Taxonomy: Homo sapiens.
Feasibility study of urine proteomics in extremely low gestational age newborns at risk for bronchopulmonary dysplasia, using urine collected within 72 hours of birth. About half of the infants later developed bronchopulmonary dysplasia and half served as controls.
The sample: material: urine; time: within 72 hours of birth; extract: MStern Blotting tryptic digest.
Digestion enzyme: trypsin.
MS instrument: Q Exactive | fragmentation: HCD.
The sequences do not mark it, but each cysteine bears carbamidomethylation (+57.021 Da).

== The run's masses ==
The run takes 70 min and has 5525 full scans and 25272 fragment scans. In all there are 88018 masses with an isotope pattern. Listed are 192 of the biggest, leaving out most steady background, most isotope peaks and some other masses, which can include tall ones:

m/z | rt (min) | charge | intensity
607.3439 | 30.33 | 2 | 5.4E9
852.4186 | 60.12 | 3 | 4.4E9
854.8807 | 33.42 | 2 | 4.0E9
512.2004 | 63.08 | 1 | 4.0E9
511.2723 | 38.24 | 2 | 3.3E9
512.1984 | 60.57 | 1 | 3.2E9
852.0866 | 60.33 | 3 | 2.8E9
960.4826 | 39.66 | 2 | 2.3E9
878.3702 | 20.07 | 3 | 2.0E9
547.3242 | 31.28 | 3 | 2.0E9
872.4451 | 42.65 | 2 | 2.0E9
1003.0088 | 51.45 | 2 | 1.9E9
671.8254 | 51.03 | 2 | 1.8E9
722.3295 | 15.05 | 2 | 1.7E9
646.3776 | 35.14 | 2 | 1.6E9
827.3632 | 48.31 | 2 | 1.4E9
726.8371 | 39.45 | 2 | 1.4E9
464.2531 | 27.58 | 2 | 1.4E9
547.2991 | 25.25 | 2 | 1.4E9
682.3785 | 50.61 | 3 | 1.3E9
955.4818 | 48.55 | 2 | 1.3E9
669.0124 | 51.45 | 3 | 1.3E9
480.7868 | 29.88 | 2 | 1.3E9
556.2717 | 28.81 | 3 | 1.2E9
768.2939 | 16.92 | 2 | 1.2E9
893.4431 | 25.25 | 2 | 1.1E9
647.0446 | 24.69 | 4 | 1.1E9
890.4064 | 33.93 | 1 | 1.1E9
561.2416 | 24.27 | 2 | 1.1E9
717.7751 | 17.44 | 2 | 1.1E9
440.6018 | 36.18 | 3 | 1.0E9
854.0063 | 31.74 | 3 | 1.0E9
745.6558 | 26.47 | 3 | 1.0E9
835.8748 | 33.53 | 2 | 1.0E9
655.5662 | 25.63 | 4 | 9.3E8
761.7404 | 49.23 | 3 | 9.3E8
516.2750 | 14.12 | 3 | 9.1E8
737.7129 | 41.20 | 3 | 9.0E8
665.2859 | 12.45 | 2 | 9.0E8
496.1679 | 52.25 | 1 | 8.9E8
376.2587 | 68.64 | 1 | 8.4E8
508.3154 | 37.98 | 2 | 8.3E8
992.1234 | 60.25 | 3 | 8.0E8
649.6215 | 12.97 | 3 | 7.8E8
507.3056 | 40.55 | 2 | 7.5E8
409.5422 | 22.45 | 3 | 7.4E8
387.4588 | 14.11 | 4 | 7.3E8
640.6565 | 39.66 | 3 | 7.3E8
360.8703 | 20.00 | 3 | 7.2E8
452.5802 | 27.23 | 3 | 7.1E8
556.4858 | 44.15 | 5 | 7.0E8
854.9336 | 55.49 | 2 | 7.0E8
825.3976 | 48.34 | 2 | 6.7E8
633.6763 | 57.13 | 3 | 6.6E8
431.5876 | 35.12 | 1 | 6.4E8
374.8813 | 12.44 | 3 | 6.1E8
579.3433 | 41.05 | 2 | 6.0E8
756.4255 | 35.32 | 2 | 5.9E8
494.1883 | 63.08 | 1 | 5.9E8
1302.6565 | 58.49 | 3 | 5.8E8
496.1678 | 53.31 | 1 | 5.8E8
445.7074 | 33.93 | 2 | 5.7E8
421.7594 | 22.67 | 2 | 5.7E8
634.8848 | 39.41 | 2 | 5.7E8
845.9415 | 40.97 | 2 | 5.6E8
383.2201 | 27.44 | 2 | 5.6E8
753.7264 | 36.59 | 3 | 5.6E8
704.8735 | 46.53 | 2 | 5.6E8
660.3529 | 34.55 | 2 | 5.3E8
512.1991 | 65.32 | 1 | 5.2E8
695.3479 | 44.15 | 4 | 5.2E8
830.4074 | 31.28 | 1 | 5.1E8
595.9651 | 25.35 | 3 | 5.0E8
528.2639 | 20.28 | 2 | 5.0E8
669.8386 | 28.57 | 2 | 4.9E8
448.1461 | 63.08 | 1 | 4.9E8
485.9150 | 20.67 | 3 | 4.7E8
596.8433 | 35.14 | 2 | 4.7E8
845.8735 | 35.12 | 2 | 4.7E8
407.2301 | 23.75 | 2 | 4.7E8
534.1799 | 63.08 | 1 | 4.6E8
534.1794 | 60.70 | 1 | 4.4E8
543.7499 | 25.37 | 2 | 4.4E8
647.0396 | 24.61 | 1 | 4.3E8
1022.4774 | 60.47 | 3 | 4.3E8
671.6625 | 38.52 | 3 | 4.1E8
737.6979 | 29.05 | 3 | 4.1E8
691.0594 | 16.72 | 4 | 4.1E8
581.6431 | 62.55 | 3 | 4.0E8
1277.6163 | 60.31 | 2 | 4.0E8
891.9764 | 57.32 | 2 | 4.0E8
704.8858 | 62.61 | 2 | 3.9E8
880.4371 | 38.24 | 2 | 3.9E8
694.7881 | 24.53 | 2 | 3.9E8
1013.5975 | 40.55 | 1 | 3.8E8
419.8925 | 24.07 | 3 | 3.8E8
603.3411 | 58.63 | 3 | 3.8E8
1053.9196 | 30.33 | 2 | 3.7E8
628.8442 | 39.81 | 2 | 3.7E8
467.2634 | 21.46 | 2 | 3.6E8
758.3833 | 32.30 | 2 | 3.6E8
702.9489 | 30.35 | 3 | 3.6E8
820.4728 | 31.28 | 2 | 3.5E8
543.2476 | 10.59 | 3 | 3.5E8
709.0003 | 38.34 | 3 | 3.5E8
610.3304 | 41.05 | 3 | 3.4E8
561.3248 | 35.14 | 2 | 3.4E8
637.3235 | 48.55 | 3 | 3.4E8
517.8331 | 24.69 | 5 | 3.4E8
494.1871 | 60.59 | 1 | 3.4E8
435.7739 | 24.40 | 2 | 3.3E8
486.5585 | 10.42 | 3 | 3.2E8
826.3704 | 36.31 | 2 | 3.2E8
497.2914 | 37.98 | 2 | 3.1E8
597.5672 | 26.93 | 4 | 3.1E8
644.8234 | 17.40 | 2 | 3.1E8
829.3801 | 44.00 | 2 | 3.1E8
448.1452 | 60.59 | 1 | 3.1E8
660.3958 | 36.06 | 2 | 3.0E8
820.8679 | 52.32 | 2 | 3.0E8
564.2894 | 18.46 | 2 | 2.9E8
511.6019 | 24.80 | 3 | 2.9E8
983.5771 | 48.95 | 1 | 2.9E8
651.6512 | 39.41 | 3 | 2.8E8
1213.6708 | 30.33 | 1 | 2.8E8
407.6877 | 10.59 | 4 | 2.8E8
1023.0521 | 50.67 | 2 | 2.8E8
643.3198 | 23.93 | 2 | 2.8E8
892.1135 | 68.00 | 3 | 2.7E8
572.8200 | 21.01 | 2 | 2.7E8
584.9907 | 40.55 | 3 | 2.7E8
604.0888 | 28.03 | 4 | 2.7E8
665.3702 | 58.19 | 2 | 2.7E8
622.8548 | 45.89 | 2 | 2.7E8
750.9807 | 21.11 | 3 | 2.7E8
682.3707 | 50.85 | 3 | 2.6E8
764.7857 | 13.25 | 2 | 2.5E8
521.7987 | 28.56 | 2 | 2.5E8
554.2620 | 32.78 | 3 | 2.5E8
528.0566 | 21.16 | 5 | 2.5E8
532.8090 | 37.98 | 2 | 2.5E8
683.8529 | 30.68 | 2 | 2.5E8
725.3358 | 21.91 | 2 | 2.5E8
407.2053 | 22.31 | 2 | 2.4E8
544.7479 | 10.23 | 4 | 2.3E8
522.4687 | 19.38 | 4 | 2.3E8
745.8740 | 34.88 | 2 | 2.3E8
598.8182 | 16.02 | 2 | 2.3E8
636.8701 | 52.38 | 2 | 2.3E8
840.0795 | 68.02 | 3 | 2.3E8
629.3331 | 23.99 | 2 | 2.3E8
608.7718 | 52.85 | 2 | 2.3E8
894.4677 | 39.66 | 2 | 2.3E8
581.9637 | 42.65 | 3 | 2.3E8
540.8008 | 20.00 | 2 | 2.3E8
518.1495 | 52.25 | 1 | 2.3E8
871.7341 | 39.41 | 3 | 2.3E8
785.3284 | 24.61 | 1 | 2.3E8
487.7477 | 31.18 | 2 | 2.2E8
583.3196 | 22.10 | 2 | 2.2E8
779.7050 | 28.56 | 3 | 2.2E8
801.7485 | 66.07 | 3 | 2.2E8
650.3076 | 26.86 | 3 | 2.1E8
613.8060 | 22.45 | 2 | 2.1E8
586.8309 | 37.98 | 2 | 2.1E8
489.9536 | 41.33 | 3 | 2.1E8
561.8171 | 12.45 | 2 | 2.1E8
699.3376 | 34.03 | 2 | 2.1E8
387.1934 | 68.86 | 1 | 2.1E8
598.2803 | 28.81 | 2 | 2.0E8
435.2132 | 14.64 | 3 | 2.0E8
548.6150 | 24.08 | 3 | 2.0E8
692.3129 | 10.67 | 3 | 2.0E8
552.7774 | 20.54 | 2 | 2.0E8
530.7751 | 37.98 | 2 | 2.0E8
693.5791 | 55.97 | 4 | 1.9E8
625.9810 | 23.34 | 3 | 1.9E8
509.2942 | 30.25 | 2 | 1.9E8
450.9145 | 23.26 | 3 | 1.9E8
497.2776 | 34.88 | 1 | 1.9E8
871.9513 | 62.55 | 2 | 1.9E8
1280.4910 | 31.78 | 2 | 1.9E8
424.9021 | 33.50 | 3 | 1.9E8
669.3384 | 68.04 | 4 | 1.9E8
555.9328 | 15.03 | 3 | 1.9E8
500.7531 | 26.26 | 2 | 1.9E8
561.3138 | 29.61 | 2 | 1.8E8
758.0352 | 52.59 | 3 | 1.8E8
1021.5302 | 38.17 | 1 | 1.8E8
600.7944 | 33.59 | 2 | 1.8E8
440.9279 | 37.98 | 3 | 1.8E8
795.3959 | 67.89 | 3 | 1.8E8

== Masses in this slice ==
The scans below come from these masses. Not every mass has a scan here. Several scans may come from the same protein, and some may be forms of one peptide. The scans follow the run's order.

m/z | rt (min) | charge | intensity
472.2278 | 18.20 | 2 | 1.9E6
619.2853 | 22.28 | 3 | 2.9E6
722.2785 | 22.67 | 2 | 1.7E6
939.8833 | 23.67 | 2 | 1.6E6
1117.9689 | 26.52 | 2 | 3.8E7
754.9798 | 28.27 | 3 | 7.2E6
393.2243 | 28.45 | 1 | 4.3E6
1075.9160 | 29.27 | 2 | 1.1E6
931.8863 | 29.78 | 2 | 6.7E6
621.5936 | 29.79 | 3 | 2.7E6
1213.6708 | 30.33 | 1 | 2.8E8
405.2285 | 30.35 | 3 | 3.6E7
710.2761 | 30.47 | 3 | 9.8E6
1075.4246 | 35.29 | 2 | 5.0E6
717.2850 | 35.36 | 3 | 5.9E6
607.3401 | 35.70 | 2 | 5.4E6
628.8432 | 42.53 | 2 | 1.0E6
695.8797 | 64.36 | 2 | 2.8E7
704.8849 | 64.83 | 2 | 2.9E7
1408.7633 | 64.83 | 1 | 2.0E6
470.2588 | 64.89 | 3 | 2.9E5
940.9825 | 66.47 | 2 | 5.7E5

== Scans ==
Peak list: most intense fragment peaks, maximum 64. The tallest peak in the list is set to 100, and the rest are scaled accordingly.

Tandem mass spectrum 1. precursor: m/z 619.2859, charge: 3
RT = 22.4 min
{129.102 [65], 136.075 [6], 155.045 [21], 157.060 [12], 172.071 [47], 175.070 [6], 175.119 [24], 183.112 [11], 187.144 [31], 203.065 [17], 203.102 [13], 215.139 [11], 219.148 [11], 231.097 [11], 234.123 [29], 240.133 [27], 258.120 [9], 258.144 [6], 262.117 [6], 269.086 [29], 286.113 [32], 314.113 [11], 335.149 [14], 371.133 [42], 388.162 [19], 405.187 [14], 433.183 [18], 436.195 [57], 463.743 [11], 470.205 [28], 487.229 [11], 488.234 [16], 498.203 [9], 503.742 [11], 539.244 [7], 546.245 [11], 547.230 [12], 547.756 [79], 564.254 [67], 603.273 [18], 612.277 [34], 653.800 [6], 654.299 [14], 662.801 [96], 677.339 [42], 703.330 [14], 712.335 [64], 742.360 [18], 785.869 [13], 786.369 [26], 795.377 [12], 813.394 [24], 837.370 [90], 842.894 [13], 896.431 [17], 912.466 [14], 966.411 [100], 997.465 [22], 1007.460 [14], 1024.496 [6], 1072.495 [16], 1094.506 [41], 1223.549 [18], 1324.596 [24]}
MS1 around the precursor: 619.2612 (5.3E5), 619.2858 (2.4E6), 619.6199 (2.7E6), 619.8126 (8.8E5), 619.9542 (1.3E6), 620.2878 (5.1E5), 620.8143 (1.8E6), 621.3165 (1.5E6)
Possible sequences:
1. GNNFVTEKECLQTCR, firm
Source protein: Protein AMBP (AMBP, P02760)
Peak assignments: {"b2-17": 155.045, "b2": 172.071, "y1": 175.119, "internal TE-28": 203.102, "internal TE": 231.097, "internal NF-28": 234.123, "internal EK-18": 240.133, "a3": 258.120, "internal EK": 258.144, "internal NF": 262.117, "b3-17": 269.086, "b3": 286.113, "y2": 335.149, "a4": 405.187, "b4": 433.183, "y3": 436.195, "internal TEKE": 488.234, "y8-17^2": 539.244, "y4-18": 546.245, "y4-17": 547.230, "y8^2": 547.756, "y4": 564.254, "y9-18^2": 603.273, "y9^2": 612.277, "y10-18^2": 653.800, "y10^2": 662.801, "y5": 677.339, "y11-18^2": 703.330, "y11^2": 712.335, "y12^2": 785.869, "y6": 837.370, "y13^2": 842.894, "y7": 966.411, "y8": 1094.506, "y9": 1223.549, "y10": 1324.596}

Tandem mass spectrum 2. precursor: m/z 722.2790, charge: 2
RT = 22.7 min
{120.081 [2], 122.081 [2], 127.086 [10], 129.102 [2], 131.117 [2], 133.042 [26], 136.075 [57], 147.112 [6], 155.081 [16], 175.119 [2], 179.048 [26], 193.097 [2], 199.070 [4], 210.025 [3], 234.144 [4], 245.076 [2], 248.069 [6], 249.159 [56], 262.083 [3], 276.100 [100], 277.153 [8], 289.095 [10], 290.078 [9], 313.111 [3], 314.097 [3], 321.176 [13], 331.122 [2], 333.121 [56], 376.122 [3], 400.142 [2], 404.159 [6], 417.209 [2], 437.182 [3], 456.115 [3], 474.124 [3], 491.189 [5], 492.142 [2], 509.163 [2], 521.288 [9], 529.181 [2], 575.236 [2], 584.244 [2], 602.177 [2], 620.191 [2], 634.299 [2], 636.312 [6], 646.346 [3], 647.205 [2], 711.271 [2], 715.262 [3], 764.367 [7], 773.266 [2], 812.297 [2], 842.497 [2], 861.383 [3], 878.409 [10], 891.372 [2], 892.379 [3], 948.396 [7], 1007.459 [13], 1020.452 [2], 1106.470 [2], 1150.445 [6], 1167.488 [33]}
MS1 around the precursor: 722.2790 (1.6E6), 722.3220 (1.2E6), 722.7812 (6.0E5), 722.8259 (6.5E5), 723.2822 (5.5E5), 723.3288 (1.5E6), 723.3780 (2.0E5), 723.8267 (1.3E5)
Possible sequences:
1. EDSCQLGYSAGPC, firm
Source protein: Protein AMBP (AMBP, P02760)
Peak assignments: {"internal GP-28": 127.086, "immonium C(cam)": 133.042, "immonium Y": 136.075, "internal GP": 155.081, "y1": 179.048, "b2": 245.076, "internal SC": 248.069, "y2": 276.100, "internal CQ": 289.095, "b3-18": 314.097, "y3": 333.121, "y4": 404.159, "b4-18": 474.124, "y5": 491.189, "b4": 492.142, "b5-18": 602.177, "b5": 620.191, "y7": 711.271, "b6-18": 715.262, "b7-17": 773.266, "b11-18": 1150.445}

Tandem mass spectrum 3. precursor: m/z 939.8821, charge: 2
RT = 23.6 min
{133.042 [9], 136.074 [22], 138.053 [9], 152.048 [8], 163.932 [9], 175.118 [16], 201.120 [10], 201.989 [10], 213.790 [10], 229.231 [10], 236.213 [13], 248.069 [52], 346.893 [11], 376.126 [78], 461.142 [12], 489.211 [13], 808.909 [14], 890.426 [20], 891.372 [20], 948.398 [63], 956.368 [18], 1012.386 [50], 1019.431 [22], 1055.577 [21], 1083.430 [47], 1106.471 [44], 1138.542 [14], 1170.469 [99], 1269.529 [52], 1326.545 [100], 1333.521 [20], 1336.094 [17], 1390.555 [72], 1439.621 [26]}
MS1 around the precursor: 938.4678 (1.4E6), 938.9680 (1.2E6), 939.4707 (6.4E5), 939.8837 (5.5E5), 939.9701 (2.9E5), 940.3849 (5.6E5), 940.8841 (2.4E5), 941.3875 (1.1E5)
Possible sequences:
1. SCQLGYSAGPCM[Oxidation]GMTSR, tentative
2. SCQLGYSAGPCMGM[Oxidation]TSR, tentative
3. SCQLGYSAGP[Oxidation]CMGMTSR, speculative
These differ only in where the modification sits.
Source protein: Protein AMBP (AMBP, P02760)
Peak assignments, assuming the first: {"immonium C(cam)": 133.042, "immonium Y": 136.074, "y1": 175.118, "b2": 248.069, "b3": 376.126, "b4": 489.211, "y8-64": 891.372, "y9-64": 948.398, "y9": 1012.386, "y10-64": 1019.431, "y10": 1083.430, "y11-64": 1106.471, "y11": 1170.469, "y12-64": 1269.529, "y13-64": 1326.545, "y12": 1333.521, "y13": 1390.555}

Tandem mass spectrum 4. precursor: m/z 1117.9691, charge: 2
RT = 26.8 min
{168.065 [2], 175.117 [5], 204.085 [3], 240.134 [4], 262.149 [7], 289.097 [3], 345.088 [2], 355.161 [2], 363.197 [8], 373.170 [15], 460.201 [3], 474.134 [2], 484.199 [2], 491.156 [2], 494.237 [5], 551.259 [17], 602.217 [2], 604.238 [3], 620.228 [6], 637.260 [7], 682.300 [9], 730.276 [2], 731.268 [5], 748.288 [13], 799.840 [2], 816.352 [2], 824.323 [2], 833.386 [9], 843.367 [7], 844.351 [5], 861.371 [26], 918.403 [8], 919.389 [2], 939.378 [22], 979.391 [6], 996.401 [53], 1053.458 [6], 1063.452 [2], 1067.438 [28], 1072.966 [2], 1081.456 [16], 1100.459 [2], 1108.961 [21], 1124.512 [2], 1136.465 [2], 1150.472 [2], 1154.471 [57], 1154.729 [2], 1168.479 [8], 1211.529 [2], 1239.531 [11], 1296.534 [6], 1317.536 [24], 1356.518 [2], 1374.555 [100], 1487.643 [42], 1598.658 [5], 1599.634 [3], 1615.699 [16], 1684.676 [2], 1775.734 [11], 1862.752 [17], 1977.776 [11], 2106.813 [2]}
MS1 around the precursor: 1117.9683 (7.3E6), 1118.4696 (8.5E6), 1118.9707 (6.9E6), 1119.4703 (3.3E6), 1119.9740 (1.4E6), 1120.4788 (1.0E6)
Possible sequences:
1. KEDSCQLGYSAGPCMGMTSR, firm
Source protein: Protein AMBP (AMBP, P02760)
Peak assignments: {"y1": 175.117, "b2-18": 240.134, "y2": 262.149, "internal CQ": 289.097, "b3-18": 355.161, "y3": 363.197, "b3": 373.170, "b4": 460.201, "internal DSCQ": 491.156, "y4": 494.237, "y5": 551.259, "b5-18": 602.217, "b5": 620.228, "y6": 682.300, "b6-18": 730.276, "b6-17": 731.268, "b6": 748.288, "y15-17^2": 799.840, "y7-18": 824.323, "b7-18": 843.367, "b7-17": 844.351, "b7": 861.371, "b8": 918.403, "y8": 939.378, "y9": 996.401, "a9": 1053.458, "b9-18": 1063.452, "y10": 1067.438, "b9": 1081.456, "precursor-18^2": 1108.961, "y11-18": 1136.465, "b10-18": 1150.472, "y11": 1154.471, "b10": 1168.479, "a11": 1211.529, "b11": 1239.531, "b12": 1296.534, "y12": 1317.536, "y13": 1374.555, "y14": 1487.643, "y15-17": 1598.658, "y15": 1615.699, "b15": 1684.676, "y16": 1775.734, "y17": 1862.752, "y18": 1977.776, "y19": 2106.813}

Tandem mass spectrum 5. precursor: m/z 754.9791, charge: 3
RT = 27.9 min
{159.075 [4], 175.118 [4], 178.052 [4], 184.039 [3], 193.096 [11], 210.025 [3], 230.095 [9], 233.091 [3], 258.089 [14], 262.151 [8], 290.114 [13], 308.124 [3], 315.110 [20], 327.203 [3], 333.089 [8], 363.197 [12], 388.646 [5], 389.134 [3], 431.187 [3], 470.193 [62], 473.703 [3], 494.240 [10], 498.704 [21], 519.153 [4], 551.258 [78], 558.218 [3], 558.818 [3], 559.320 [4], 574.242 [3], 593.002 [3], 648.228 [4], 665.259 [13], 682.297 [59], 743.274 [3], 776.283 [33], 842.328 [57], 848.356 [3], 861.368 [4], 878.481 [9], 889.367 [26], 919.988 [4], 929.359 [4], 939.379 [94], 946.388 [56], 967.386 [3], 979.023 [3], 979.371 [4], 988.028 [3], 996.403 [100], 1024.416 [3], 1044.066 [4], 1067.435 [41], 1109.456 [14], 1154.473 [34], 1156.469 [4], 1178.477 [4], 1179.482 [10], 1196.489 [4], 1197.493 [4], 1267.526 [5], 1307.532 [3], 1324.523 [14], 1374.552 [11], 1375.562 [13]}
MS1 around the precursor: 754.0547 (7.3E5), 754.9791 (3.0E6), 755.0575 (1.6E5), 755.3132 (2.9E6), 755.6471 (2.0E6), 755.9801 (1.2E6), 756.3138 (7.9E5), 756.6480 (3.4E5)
Relative to scan 4, the neutral mass is about 27.99 Da heavier. Shared peaks include scan 4's y4, y5, y6, y8, y9, y10, y11 and y13. Shifted by that mass: that scan's b5 to 648.228, b6 to 776.283, b7 to 889.367, b8 to 946.388, b9 to 1109.456.
Possible sequences:
1. [Formyl]-KEDSCQLGYSAGPCMGMTSR, tentative
2. KEDS[Formyl]CQLGYSAGPCMGMTSR, speculative
These differ only in where the modification sits.
Source protein: Protein AMBP (AMBP, P02760)
Peak assignments, assuming the first: {"internal SA": 159.075, "y1": 175.118, "internal PC-28": 230.095, "internal PC": 258.089, "y2": 262.151, "internal GMT": 290.114, "internal GYS": 308.124, "internal GPC": 315.110, "y3": 363.197, "b6^2": 388.646, "y8^2": 470.193, "b8^2": 473.703, "y4": 494.240, "y9^2": 498.704, "y5": 551.258, "b5": 648.228, "y6": 682.297, "b6": 776.283, "y7": 842.328, "a7": 861.368, "b7": 889.367, "b8-17": 929.359, "y8": 939.379, "b8": 946.388, "y9-17": 979.371, "y9": 996.403, "y10": 1067.435, "b9": 1109.456, "y11": 1154.473, "b10-18": 1178.477, "b10": 1196.489, "b10 iso1": 1197.493, "b11": 1267.526, "y13": 1374.552, "y13 iso1": 1375.562}

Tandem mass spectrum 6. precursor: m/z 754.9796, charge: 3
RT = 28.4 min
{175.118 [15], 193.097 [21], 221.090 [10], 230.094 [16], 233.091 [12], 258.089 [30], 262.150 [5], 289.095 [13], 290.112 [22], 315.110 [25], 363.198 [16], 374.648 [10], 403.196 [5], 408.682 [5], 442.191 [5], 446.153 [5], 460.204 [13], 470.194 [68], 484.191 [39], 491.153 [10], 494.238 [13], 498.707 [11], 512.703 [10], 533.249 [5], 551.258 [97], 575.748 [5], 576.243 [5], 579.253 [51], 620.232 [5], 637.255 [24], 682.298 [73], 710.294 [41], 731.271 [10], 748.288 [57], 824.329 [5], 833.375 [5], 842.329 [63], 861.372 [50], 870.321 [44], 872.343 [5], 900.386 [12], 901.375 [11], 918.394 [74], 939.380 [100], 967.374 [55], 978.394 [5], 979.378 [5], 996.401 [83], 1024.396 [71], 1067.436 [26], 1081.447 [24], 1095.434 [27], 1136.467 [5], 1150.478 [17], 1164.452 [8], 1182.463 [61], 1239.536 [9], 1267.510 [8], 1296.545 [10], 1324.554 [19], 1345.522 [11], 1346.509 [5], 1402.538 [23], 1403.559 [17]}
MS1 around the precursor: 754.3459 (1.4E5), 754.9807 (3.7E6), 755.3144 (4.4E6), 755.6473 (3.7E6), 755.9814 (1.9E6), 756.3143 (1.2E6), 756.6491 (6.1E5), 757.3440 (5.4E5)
Possible sequences: no reliable match

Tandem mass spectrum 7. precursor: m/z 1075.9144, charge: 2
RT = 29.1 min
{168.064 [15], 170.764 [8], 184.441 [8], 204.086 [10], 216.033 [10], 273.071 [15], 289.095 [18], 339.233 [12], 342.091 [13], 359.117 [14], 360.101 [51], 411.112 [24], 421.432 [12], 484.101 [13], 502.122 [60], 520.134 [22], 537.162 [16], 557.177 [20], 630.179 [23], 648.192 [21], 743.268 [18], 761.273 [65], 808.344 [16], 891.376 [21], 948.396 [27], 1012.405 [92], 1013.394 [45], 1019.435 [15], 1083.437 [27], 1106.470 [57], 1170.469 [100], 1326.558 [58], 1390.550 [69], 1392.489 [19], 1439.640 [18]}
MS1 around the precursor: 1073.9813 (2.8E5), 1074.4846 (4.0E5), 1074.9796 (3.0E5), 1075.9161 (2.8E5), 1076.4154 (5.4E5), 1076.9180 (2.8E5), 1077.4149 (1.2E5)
Possible sequences:
1. [Formyl]-EDSCQLGYSAGPCM[Oxidation]GMTSR, speculative
2. [Formyl]-EDSCQLGYSAGPCMGM[Oxidation]TSR, speculative
These differ only in where the modification sits.
Source protein: Protein AMBP (AMBP, P02760), if the peptide is right
Peak assignments, assuming the first: {"b2": 273.071, "internal CQ": 289.095, "b3-18": 342.091, "b3": 360.101, "b4-18": 502.122, "b4": 520.134, "b5-18": 630.179, "b5": 648.192, "b6-18": 743.268, "b6": 761.273, "y8-64": 891.376, "y9-64": 948.396, "y9": 1012.405, "y10-64": 1019.435, "y10": 1083.437, "y11-64": 1106.470, "y11": 1170.469, "y13-64": 1326.558, "y13": 1390.550, "y14-64": 1439.640}

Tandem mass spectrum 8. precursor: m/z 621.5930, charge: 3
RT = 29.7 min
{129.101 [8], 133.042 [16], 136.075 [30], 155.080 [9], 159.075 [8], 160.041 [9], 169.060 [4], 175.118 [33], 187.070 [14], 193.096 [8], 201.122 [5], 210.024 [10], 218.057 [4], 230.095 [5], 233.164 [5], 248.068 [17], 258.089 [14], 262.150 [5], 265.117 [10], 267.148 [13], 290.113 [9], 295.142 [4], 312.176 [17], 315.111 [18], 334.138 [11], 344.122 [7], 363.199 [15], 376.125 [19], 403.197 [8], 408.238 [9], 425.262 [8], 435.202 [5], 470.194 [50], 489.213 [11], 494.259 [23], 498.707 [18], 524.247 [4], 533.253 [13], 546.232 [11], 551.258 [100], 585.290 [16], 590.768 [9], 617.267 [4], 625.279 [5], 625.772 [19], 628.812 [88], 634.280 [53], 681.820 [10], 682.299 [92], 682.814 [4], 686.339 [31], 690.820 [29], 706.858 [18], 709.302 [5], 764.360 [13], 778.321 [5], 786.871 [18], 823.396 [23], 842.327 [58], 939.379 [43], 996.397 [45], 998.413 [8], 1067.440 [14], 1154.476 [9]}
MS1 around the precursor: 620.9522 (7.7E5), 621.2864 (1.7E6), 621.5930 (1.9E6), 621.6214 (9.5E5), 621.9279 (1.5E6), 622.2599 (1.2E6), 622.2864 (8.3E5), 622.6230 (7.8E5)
Against scan 4, the neutral mass is about 372.17 Da lighter. The peaks in common include that scan's y2, y3, y5, y6, y8, y9, y10 and y11. Shifted by that mass: that scan's b5 to 248.068 (b2 here), b6 to 376.125 (b3 here), b7 to 489.213 (b4 here), b8 to 546.232 (b5 here), b9 to 709.302 (b6 here).
Possible sequences:
1. SCQLGYSAGPCMGMTSR, firm
Source protein: Protein AMBP (AMBP, P02760)
Peak assignments: {"immonium C(cam)": 133.042, "immonium Y": 136.075, "internal GP": 155.080, "internal SA": 159.075, "y1": 175.118, "internal PC-28": 230.095, "b2": 248.068, "internal PC": 258.089, "y2": 262.150, "internal GPC": 315.111, "y3": 363.199, "b3": 376.125, "y8^2": 470.194, "b4": 489.213, "y9^2": 498.707, "y5-18": 533.253, "b5": 546.232, "y5": 551.258, "y6": 682.299, "b6": 709.302, "b7-18": 778.321, "y7": 842.327, "y8": 939.379, "y9": 996.397, "y10": 1067.440, "y11": 1154.476}

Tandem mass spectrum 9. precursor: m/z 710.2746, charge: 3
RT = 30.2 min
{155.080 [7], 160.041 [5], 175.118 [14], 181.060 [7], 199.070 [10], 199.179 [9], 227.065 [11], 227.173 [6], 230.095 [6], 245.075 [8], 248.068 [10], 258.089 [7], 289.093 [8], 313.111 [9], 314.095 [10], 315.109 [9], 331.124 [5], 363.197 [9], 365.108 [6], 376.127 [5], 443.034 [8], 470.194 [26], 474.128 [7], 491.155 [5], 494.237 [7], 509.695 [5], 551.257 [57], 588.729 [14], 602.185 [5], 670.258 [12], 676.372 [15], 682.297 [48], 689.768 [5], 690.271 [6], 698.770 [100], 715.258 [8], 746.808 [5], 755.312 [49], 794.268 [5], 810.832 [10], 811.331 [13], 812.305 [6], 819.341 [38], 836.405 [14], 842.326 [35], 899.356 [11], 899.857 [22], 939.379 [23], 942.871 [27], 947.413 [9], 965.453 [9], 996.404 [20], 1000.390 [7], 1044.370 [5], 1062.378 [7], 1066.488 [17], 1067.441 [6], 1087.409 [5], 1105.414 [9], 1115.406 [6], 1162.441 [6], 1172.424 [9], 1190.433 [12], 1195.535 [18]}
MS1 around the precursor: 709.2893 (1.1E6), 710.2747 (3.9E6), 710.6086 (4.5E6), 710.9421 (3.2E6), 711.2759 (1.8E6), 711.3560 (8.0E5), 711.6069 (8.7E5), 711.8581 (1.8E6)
Possible sequences: unassigned

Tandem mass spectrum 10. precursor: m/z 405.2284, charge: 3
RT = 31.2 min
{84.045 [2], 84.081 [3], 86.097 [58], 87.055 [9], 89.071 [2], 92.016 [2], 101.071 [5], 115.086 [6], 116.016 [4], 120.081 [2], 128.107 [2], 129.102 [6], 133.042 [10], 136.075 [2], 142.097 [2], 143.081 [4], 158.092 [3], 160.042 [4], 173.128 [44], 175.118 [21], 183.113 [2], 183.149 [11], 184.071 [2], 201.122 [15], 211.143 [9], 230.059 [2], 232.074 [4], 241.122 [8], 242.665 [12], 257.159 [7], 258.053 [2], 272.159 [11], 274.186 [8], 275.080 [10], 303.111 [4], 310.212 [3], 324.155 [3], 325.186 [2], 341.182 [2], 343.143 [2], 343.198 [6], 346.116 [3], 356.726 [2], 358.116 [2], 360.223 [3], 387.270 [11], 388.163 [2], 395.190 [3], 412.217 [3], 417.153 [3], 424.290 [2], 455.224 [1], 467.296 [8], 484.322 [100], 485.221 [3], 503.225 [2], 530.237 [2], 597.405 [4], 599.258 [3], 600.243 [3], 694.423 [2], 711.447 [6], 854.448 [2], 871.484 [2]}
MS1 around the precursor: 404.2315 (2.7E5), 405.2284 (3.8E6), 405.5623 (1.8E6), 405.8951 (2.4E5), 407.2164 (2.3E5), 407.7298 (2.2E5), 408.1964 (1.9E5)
Possible sequences:
1. TVAACNLPIVR, firm
Source protein: Protein AMBP (AMBP, P02760)
Peak assignments: {"immonium L/I": 86.097, "immonium N": 87.055, "internal AA-28": 115.086, "immonium C(cam)": 133.042, "internal AA": 143.081, "y1-17": 158.092, "a2": 173.128, "y1": 175.118, "b2-18": 183.113, "internal LP-28": 183.149, "b2": 201.122, "internal LP": 211.143, "internal AC": 232.074, "y4^2": 242.665, "y2-17": 257.159, "b3": 272.159, "y2": 274.186, "internal CN": 275.080, "internal AAC": 303.111, "internal PIV": 310.212, "b4-18": 325.186, "b4": 343.198, "internal ACN": 346.116, "y3": 387.270, "internal CNL": 388.163, "internal AACN": 417.153, "y4-17": 467.296, "y4": 484.322, "b5": 503.225, "y5": 597.405, "b6-18": 599.258, "b6-17": 600.243, "y6-17": 694.423, "y6": 711.447, "y7-17": 854.448, "y7": 871.484}

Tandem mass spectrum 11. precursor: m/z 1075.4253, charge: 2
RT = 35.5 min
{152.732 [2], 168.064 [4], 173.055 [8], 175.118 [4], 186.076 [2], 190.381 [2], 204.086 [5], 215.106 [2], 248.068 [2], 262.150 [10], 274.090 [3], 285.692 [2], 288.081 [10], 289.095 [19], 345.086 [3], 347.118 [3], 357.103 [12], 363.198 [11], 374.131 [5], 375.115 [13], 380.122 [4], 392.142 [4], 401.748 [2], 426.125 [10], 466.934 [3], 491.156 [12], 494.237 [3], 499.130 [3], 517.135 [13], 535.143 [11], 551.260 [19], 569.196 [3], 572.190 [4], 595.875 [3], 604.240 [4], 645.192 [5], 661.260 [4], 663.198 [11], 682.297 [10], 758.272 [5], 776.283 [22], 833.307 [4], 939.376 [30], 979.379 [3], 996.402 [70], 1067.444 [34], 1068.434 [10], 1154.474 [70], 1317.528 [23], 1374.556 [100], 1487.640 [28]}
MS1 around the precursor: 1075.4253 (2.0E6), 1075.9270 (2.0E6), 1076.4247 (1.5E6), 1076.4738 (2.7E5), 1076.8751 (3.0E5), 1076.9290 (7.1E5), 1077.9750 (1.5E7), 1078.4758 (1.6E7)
Relative to scan 4, the neutral mass is about 85.09 Da lighter. The peaks in common include that scan's y6, y8, y9, y10, y11, y12, y13 and y14. Moved by the same mass: that scan's b3 to 288.081 (b2 here), b4 to 375.115 (b3 here), b5 to 535.143 (b4 here), b6 to 663.198 (b5 here), b7 to 776.283 (b6 here).
Possible sequences:
1. [Carbamyl]-EDSCQLGYSAGPCMGMTSR, good
Source protein: Protein AMBP (AMBP, P02760)
Peak assignments: {"b1": 173.055, "y1": 175.118, "internal SC": 248.068, "y2": 262.150, "b2": 288.081, "internal CQ": 289.095, "a3": 347.118, "b3-18": 357.103, "y3": 363.198, "b3": 375.115, "internal DSCQ": 491.156, "y4": 494.237, "b4-18": 517.135, "b4": 535.143, "y5": 551.260, "b5-18": 645.192, "b5": 663.198, "y6": 682.297, "b6-18": 758.272, "b6": 776.283, "b7": 833.307, "y8": 939.376, "y9-17": 979.379, "y9": 996.402, "y10": 1067.444, "y11": 1154.474, "y12": 1317.528, "y13": 1374.556, "y14": 1487.640}

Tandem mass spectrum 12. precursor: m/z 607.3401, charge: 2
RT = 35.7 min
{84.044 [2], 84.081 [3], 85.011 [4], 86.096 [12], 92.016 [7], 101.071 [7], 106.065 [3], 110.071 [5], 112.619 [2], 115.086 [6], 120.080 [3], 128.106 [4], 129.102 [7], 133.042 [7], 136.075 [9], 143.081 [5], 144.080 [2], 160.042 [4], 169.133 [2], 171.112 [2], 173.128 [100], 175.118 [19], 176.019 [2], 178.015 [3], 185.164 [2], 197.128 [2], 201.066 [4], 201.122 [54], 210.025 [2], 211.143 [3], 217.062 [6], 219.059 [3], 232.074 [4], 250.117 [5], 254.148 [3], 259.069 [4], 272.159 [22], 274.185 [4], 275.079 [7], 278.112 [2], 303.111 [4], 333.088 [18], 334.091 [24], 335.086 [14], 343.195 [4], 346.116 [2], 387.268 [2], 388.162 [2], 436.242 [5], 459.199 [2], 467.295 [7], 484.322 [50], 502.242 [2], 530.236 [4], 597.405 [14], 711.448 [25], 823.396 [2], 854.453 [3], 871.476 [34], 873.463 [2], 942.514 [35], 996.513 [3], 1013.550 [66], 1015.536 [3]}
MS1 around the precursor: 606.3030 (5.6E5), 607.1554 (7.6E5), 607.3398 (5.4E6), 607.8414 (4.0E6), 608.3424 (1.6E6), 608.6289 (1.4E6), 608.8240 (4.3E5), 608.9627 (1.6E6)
The same neutral mass as scan 10, at another charge, but 5 min later. Shared peaks include scan 10's b4, y1, y2, y3, y4, y5, y6 and y7.
Possible sequences:
1. TVAACNLPIVR, firm
Source protein: Protein AMBP (AMBP, P02760)
Peak assignments: {"immonium L/I": 86.096, "internal AA-28": 115.086, "immonium C(cam)": 133.042, "internal AA": 143.081, "internal VA": 171.112, "a2": 173.128, "y1": 175.118, "b2": 201.122, "internal LP": 211.143, "internal AC": 232.074, "b3-18": 254.148, "b3": 272.159, "y2": 274.185, "internal CN": 275.079, "internal AAC": 303.111, "b4": 343.195, "internal ACN": 346.116, "y3": 387.268, "internal CNL": 388.162, "y7^2": 436.242, "internal ACNL": 459.199, "y4-17": 467.295, "y4": 484.322, "y5": 597.405, "y6": 711.448, "y7-17": 854.453, "y7": 871.476, "y8": 942.514, "y9": 1013.550}

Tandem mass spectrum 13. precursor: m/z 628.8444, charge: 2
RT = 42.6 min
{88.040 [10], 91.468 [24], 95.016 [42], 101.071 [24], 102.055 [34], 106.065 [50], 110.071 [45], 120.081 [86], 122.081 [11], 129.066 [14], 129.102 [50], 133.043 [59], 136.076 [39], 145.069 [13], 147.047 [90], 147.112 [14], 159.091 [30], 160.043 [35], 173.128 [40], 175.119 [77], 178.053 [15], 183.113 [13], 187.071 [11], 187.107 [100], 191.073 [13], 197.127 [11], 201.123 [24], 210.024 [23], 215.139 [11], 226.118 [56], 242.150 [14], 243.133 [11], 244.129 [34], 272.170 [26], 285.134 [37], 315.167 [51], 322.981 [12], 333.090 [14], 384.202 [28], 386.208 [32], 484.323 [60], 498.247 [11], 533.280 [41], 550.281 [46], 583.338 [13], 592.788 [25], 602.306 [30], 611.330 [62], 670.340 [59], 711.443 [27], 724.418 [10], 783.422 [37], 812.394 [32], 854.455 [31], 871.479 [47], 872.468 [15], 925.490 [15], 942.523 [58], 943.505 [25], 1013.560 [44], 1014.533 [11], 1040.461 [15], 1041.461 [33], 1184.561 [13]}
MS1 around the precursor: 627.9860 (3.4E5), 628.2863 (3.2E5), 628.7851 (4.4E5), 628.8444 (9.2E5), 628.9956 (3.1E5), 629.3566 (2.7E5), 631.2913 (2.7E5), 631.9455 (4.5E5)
Against scan 12, the neutral mass is about 43.01 Da heavier. Recurring here: scan 12's y1, y4, y6, y7, y8 and y9. Moved by the same mass: scan 12's b2 to 244.129, b3 to 315.167, b4 to 386.208.
Possible sequences:
1. [Carbamyl]-TVAACNLPIVR, good
Source protein: Protein AMBP (AMBP, P02760)
Peak assignments: {"immonium C(cam)": 133.043, "y1": 175.119, "b2-18": 226.118, "internal VAA": 242.150, "b2": 244.129, "b3": 315.167, "b4": 386.208, "y4": 484.323, "y6": 711.443, "y7-17": 854.455, "y7": 871.479, "y8-17": 925.490, "y8": 942.523, "y9": 1013.560}

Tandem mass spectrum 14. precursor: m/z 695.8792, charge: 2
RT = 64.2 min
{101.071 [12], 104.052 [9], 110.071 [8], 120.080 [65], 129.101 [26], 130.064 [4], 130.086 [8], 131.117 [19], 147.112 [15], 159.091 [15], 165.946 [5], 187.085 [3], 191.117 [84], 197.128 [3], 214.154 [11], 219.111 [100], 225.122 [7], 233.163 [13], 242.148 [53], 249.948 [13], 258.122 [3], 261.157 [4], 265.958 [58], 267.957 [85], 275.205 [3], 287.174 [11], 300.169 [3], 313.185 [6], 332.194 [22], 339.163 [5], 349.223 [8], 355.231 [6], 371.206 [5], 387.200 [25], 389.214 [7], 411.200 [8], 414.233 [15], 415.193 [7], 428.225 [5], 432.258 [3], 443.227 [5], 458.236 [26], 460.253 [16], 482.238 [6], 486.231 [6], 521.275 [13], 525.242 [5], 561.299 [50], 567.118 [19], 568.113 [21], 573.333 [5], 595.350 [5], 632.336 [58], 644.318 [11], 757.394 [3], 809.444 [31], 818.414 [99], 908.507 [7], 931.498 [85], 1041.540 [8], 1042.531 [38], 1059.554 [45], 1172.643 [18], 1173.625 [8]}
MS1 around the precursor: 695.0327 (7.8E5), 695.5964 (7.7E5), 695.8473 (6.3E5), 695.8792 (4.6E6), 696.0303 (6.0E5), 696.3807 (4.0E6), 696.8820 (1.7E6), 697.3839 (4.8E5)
Possible sequences:
1. AFIQLWAFD[Dehydrated]AVK, good
Source protein: Protein AMBP (AMBP, P02760)
Peak assignments: {"immonium Q": 101.071, "immonium F": 120.080, "y1-18": 129.101, "y1-17": 130.086, "y1": 147.112, "immonium W": 159.091, "a2": 191.117, "internal IQ-28": 214.154, "b2": 219.111, "internal FI-28": 233.163, "internal IQ": 242.148, "internal WA": 258.122, "internal FI": 261.157, "internal LW": 300.169, "b3": 332.194, "internal IQL": 355.231, "internal LWA": 371.206, "internal FIQ": 389.214, "y4": 414.233, "internal FD[Dehydrated]AV": 415.193, "internal QLW": 428.225, "a4": 432.258, "b4-17": 443.227, "b4": 460.253, "y9-18^2": 521.275, "y5": 561.299, "b5": 573.333, "y6": 632.336, "y7": 818.414, "y8": 931.498, "y9-18": 1041.540, "y9-17": 1042.531, "y9": 1059.554, "y10": 1172.643}

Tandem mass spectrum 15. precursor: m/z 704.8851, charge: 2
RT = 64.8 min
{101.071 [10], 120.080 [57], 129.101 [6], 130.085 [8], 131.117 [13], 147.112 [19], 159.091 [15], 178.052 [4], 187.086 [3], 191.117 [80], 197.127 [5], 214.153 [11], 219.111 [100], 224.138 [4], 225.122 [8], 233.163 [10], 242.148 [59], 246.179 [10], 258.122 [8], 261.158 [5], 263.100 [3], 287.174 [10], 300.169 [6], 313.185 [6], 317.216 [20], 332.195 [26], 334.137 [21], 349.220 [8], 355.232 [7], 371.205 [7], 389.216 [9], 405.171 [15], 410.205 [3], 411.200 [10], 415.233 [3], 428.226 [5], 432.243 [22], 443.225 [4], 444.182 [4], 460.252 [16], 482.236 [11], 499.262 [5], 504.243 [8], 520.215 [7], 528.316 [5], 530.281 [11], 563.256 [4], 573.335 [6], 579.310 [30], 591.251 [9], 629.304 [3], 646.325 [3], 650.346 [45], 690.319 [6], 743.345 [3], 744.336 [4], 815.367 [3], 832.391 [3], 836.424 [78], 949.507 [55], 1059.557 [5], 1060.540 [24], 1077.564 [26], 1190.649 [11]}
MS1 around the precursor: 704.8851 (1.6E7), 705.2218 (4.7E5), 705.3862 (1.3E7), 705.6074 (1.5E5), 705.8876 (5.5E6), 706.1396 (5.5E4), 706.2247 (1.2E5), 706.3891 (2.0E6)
Against scan 14, the neutral mass is about 18.01 Da heavier. Shared peaks include that scan's b2, b3, b4, b5 and y1. Moved by the same mass: scan 14's y4 to 432.243, y5 to 579.310, y6 to 650.346, y7 to 836.424, y8 to 949.507.
Possible sequences:
1. AFIQLWAFDAVK, firm
Source protein: Protein AMBP (AMBP, P02760)
Peak assignments: {"immonium Q": 101.071, "immonium F": 120.080, "y1-18": 129.101, "y1-17": 130.085, "y1": 147.112, "immonium W": 159.091, "a2": 191.117, "internal IQ-28": 214.153, "b2": 219.111, "internal FI-28": 233.163, "internal IQ": 242.148, "y2": 246.179, "internal WA": 258.122, "internal FI": 261.158, "internal FD": 263.100, "internal LW": 300.169, "y3": 317.216, "b3": 332.195, "internal AFD": 334.137, "internal IQL": 355.232, "internal LWA": 371.205, "internal FIQ": 389.216, "internal AFDA": 405.171, "y7-17^2": 410.205, "internal QLW": 428.226, "y4": 432.243, "b4-17": 443.225, "b4": 460.252, "internal QLWA": 499.262, "internal WAFD": 520.215, "y9-18^2": 530.281, "b5": 573.335, "y5": 579.310, "y6": 650.346, "y7": 836.424, "y8": 949.507, "y9-18": 1059.557, "y9-17": 1060.540, "y9": 1077.564, "y10": 1190.649}

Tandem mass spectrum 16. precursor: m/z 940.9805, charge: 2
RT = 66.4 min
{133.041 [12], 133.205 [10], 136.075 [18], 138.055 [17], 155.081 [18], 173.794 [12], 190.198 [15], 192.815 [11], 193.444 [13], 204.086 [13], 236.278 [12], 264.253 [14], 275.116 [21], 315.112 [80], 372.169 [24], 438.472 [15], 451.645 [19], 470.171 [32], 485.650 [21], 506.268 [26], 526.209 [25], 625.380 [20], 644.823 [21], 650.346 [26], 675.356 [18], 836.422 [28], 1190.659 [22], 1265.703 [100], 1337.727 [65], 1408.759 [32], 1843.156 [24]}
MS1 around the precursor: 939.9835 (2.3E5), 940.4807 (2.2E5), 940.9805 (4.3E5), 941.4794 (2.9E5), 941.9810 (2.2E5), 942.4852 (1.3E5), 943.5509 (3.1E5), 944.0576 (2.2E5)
Possible sequences:
1. GPCRAFIQ[Deamidated]LWAFDAVK as its M+1 isotope, speculative
2. GPCRAFIQLWAFDAVK as its M+2 isotope, speculative
The 1 Da shift has two readings: isotope or deamidation.
Source protein: Protein AMBP (AMBP, P02760), if the peptide is right
Peak assignments, assuming the first: {"b2": 155.081, "b3": 315.112, "y6": 650.346, "y7": 836.422}

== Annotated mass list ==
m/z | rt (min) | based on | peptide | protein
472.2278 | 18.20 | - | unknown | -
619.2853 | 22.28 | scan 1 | GNNFVTEKECLQTCR | AMBP
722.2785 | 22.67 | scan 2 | EDSCQLGYSAGPC | AMBP
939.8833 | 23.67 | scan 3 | SCQLGYSAGPCM[Oxidation]GMTSR (site uncertain) | AMBP
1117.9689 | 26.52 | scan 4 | KEDSCQLGYSAGPCMGMTSR | AMBP
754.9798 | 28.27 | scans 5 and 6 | [Formyl]-KEDSCQLGYSAGPCMGMTSR (site uncertain) | AMBP
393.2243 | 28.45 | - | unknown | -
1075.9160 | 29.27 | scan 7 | [Formyl]-EDSCQLGYSAGPCM[Oxidation]GMTSR (only a guess) | AMBP, if the peptide is right
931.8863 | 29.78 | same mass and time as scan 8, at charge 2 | SCQLGYSAGPCMGMTSR | AMBP
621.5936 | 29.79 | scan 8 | SCQLGYSAGPCMGMTSR | AMBP
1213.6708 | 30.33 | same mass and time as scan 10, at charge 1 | TVAACNLPIVR | AMBP
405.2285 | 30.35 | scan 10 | TVAACNLPIVR | AMBP
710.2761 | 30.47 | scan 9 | unknown | -
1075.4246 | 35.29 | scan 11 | [Carbamyl]-EDSCQLGYSAGPCMGMTSR | AMBP
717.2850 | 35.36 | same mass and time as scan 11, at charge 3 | [Carbamyl]-EDSCQLGYSAGPCMGMTSR | AMBP
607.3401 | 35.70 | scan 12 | TVAACNLPIVR | AMBP
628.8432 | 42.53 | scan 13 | [Carbamyl]-TVAACNLPIVR | AMBP
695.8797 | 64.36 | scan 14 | AFIQLWAFD[Dehydrated]AVK | AMBP
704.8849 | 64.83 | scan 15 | AFIQLWAFDAVK | AMBP
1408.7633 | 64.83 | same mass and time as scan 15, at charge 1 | AFIQLWAFDAVK | AMBP
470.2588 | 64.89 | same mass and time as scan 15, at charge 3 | AFIQLWAFDAVK | AMBP
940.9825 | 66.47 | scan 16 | GPCRAFIQ[Deamidated]LWAFDAVK as its M+1 isotope (only a guess) | AMBP, if the peptide is right

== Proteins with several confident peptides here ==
- Scans 1, 2, 3, 4, 5, 8, 10, 11, 12, 13, 14 and 15: 7 peptides of Protein AMBP (AMBP, P02760). These scans cover residues 227-246, 268-293 and 298-309 of its 352 residues. Scans 7 and 16 may belong here too.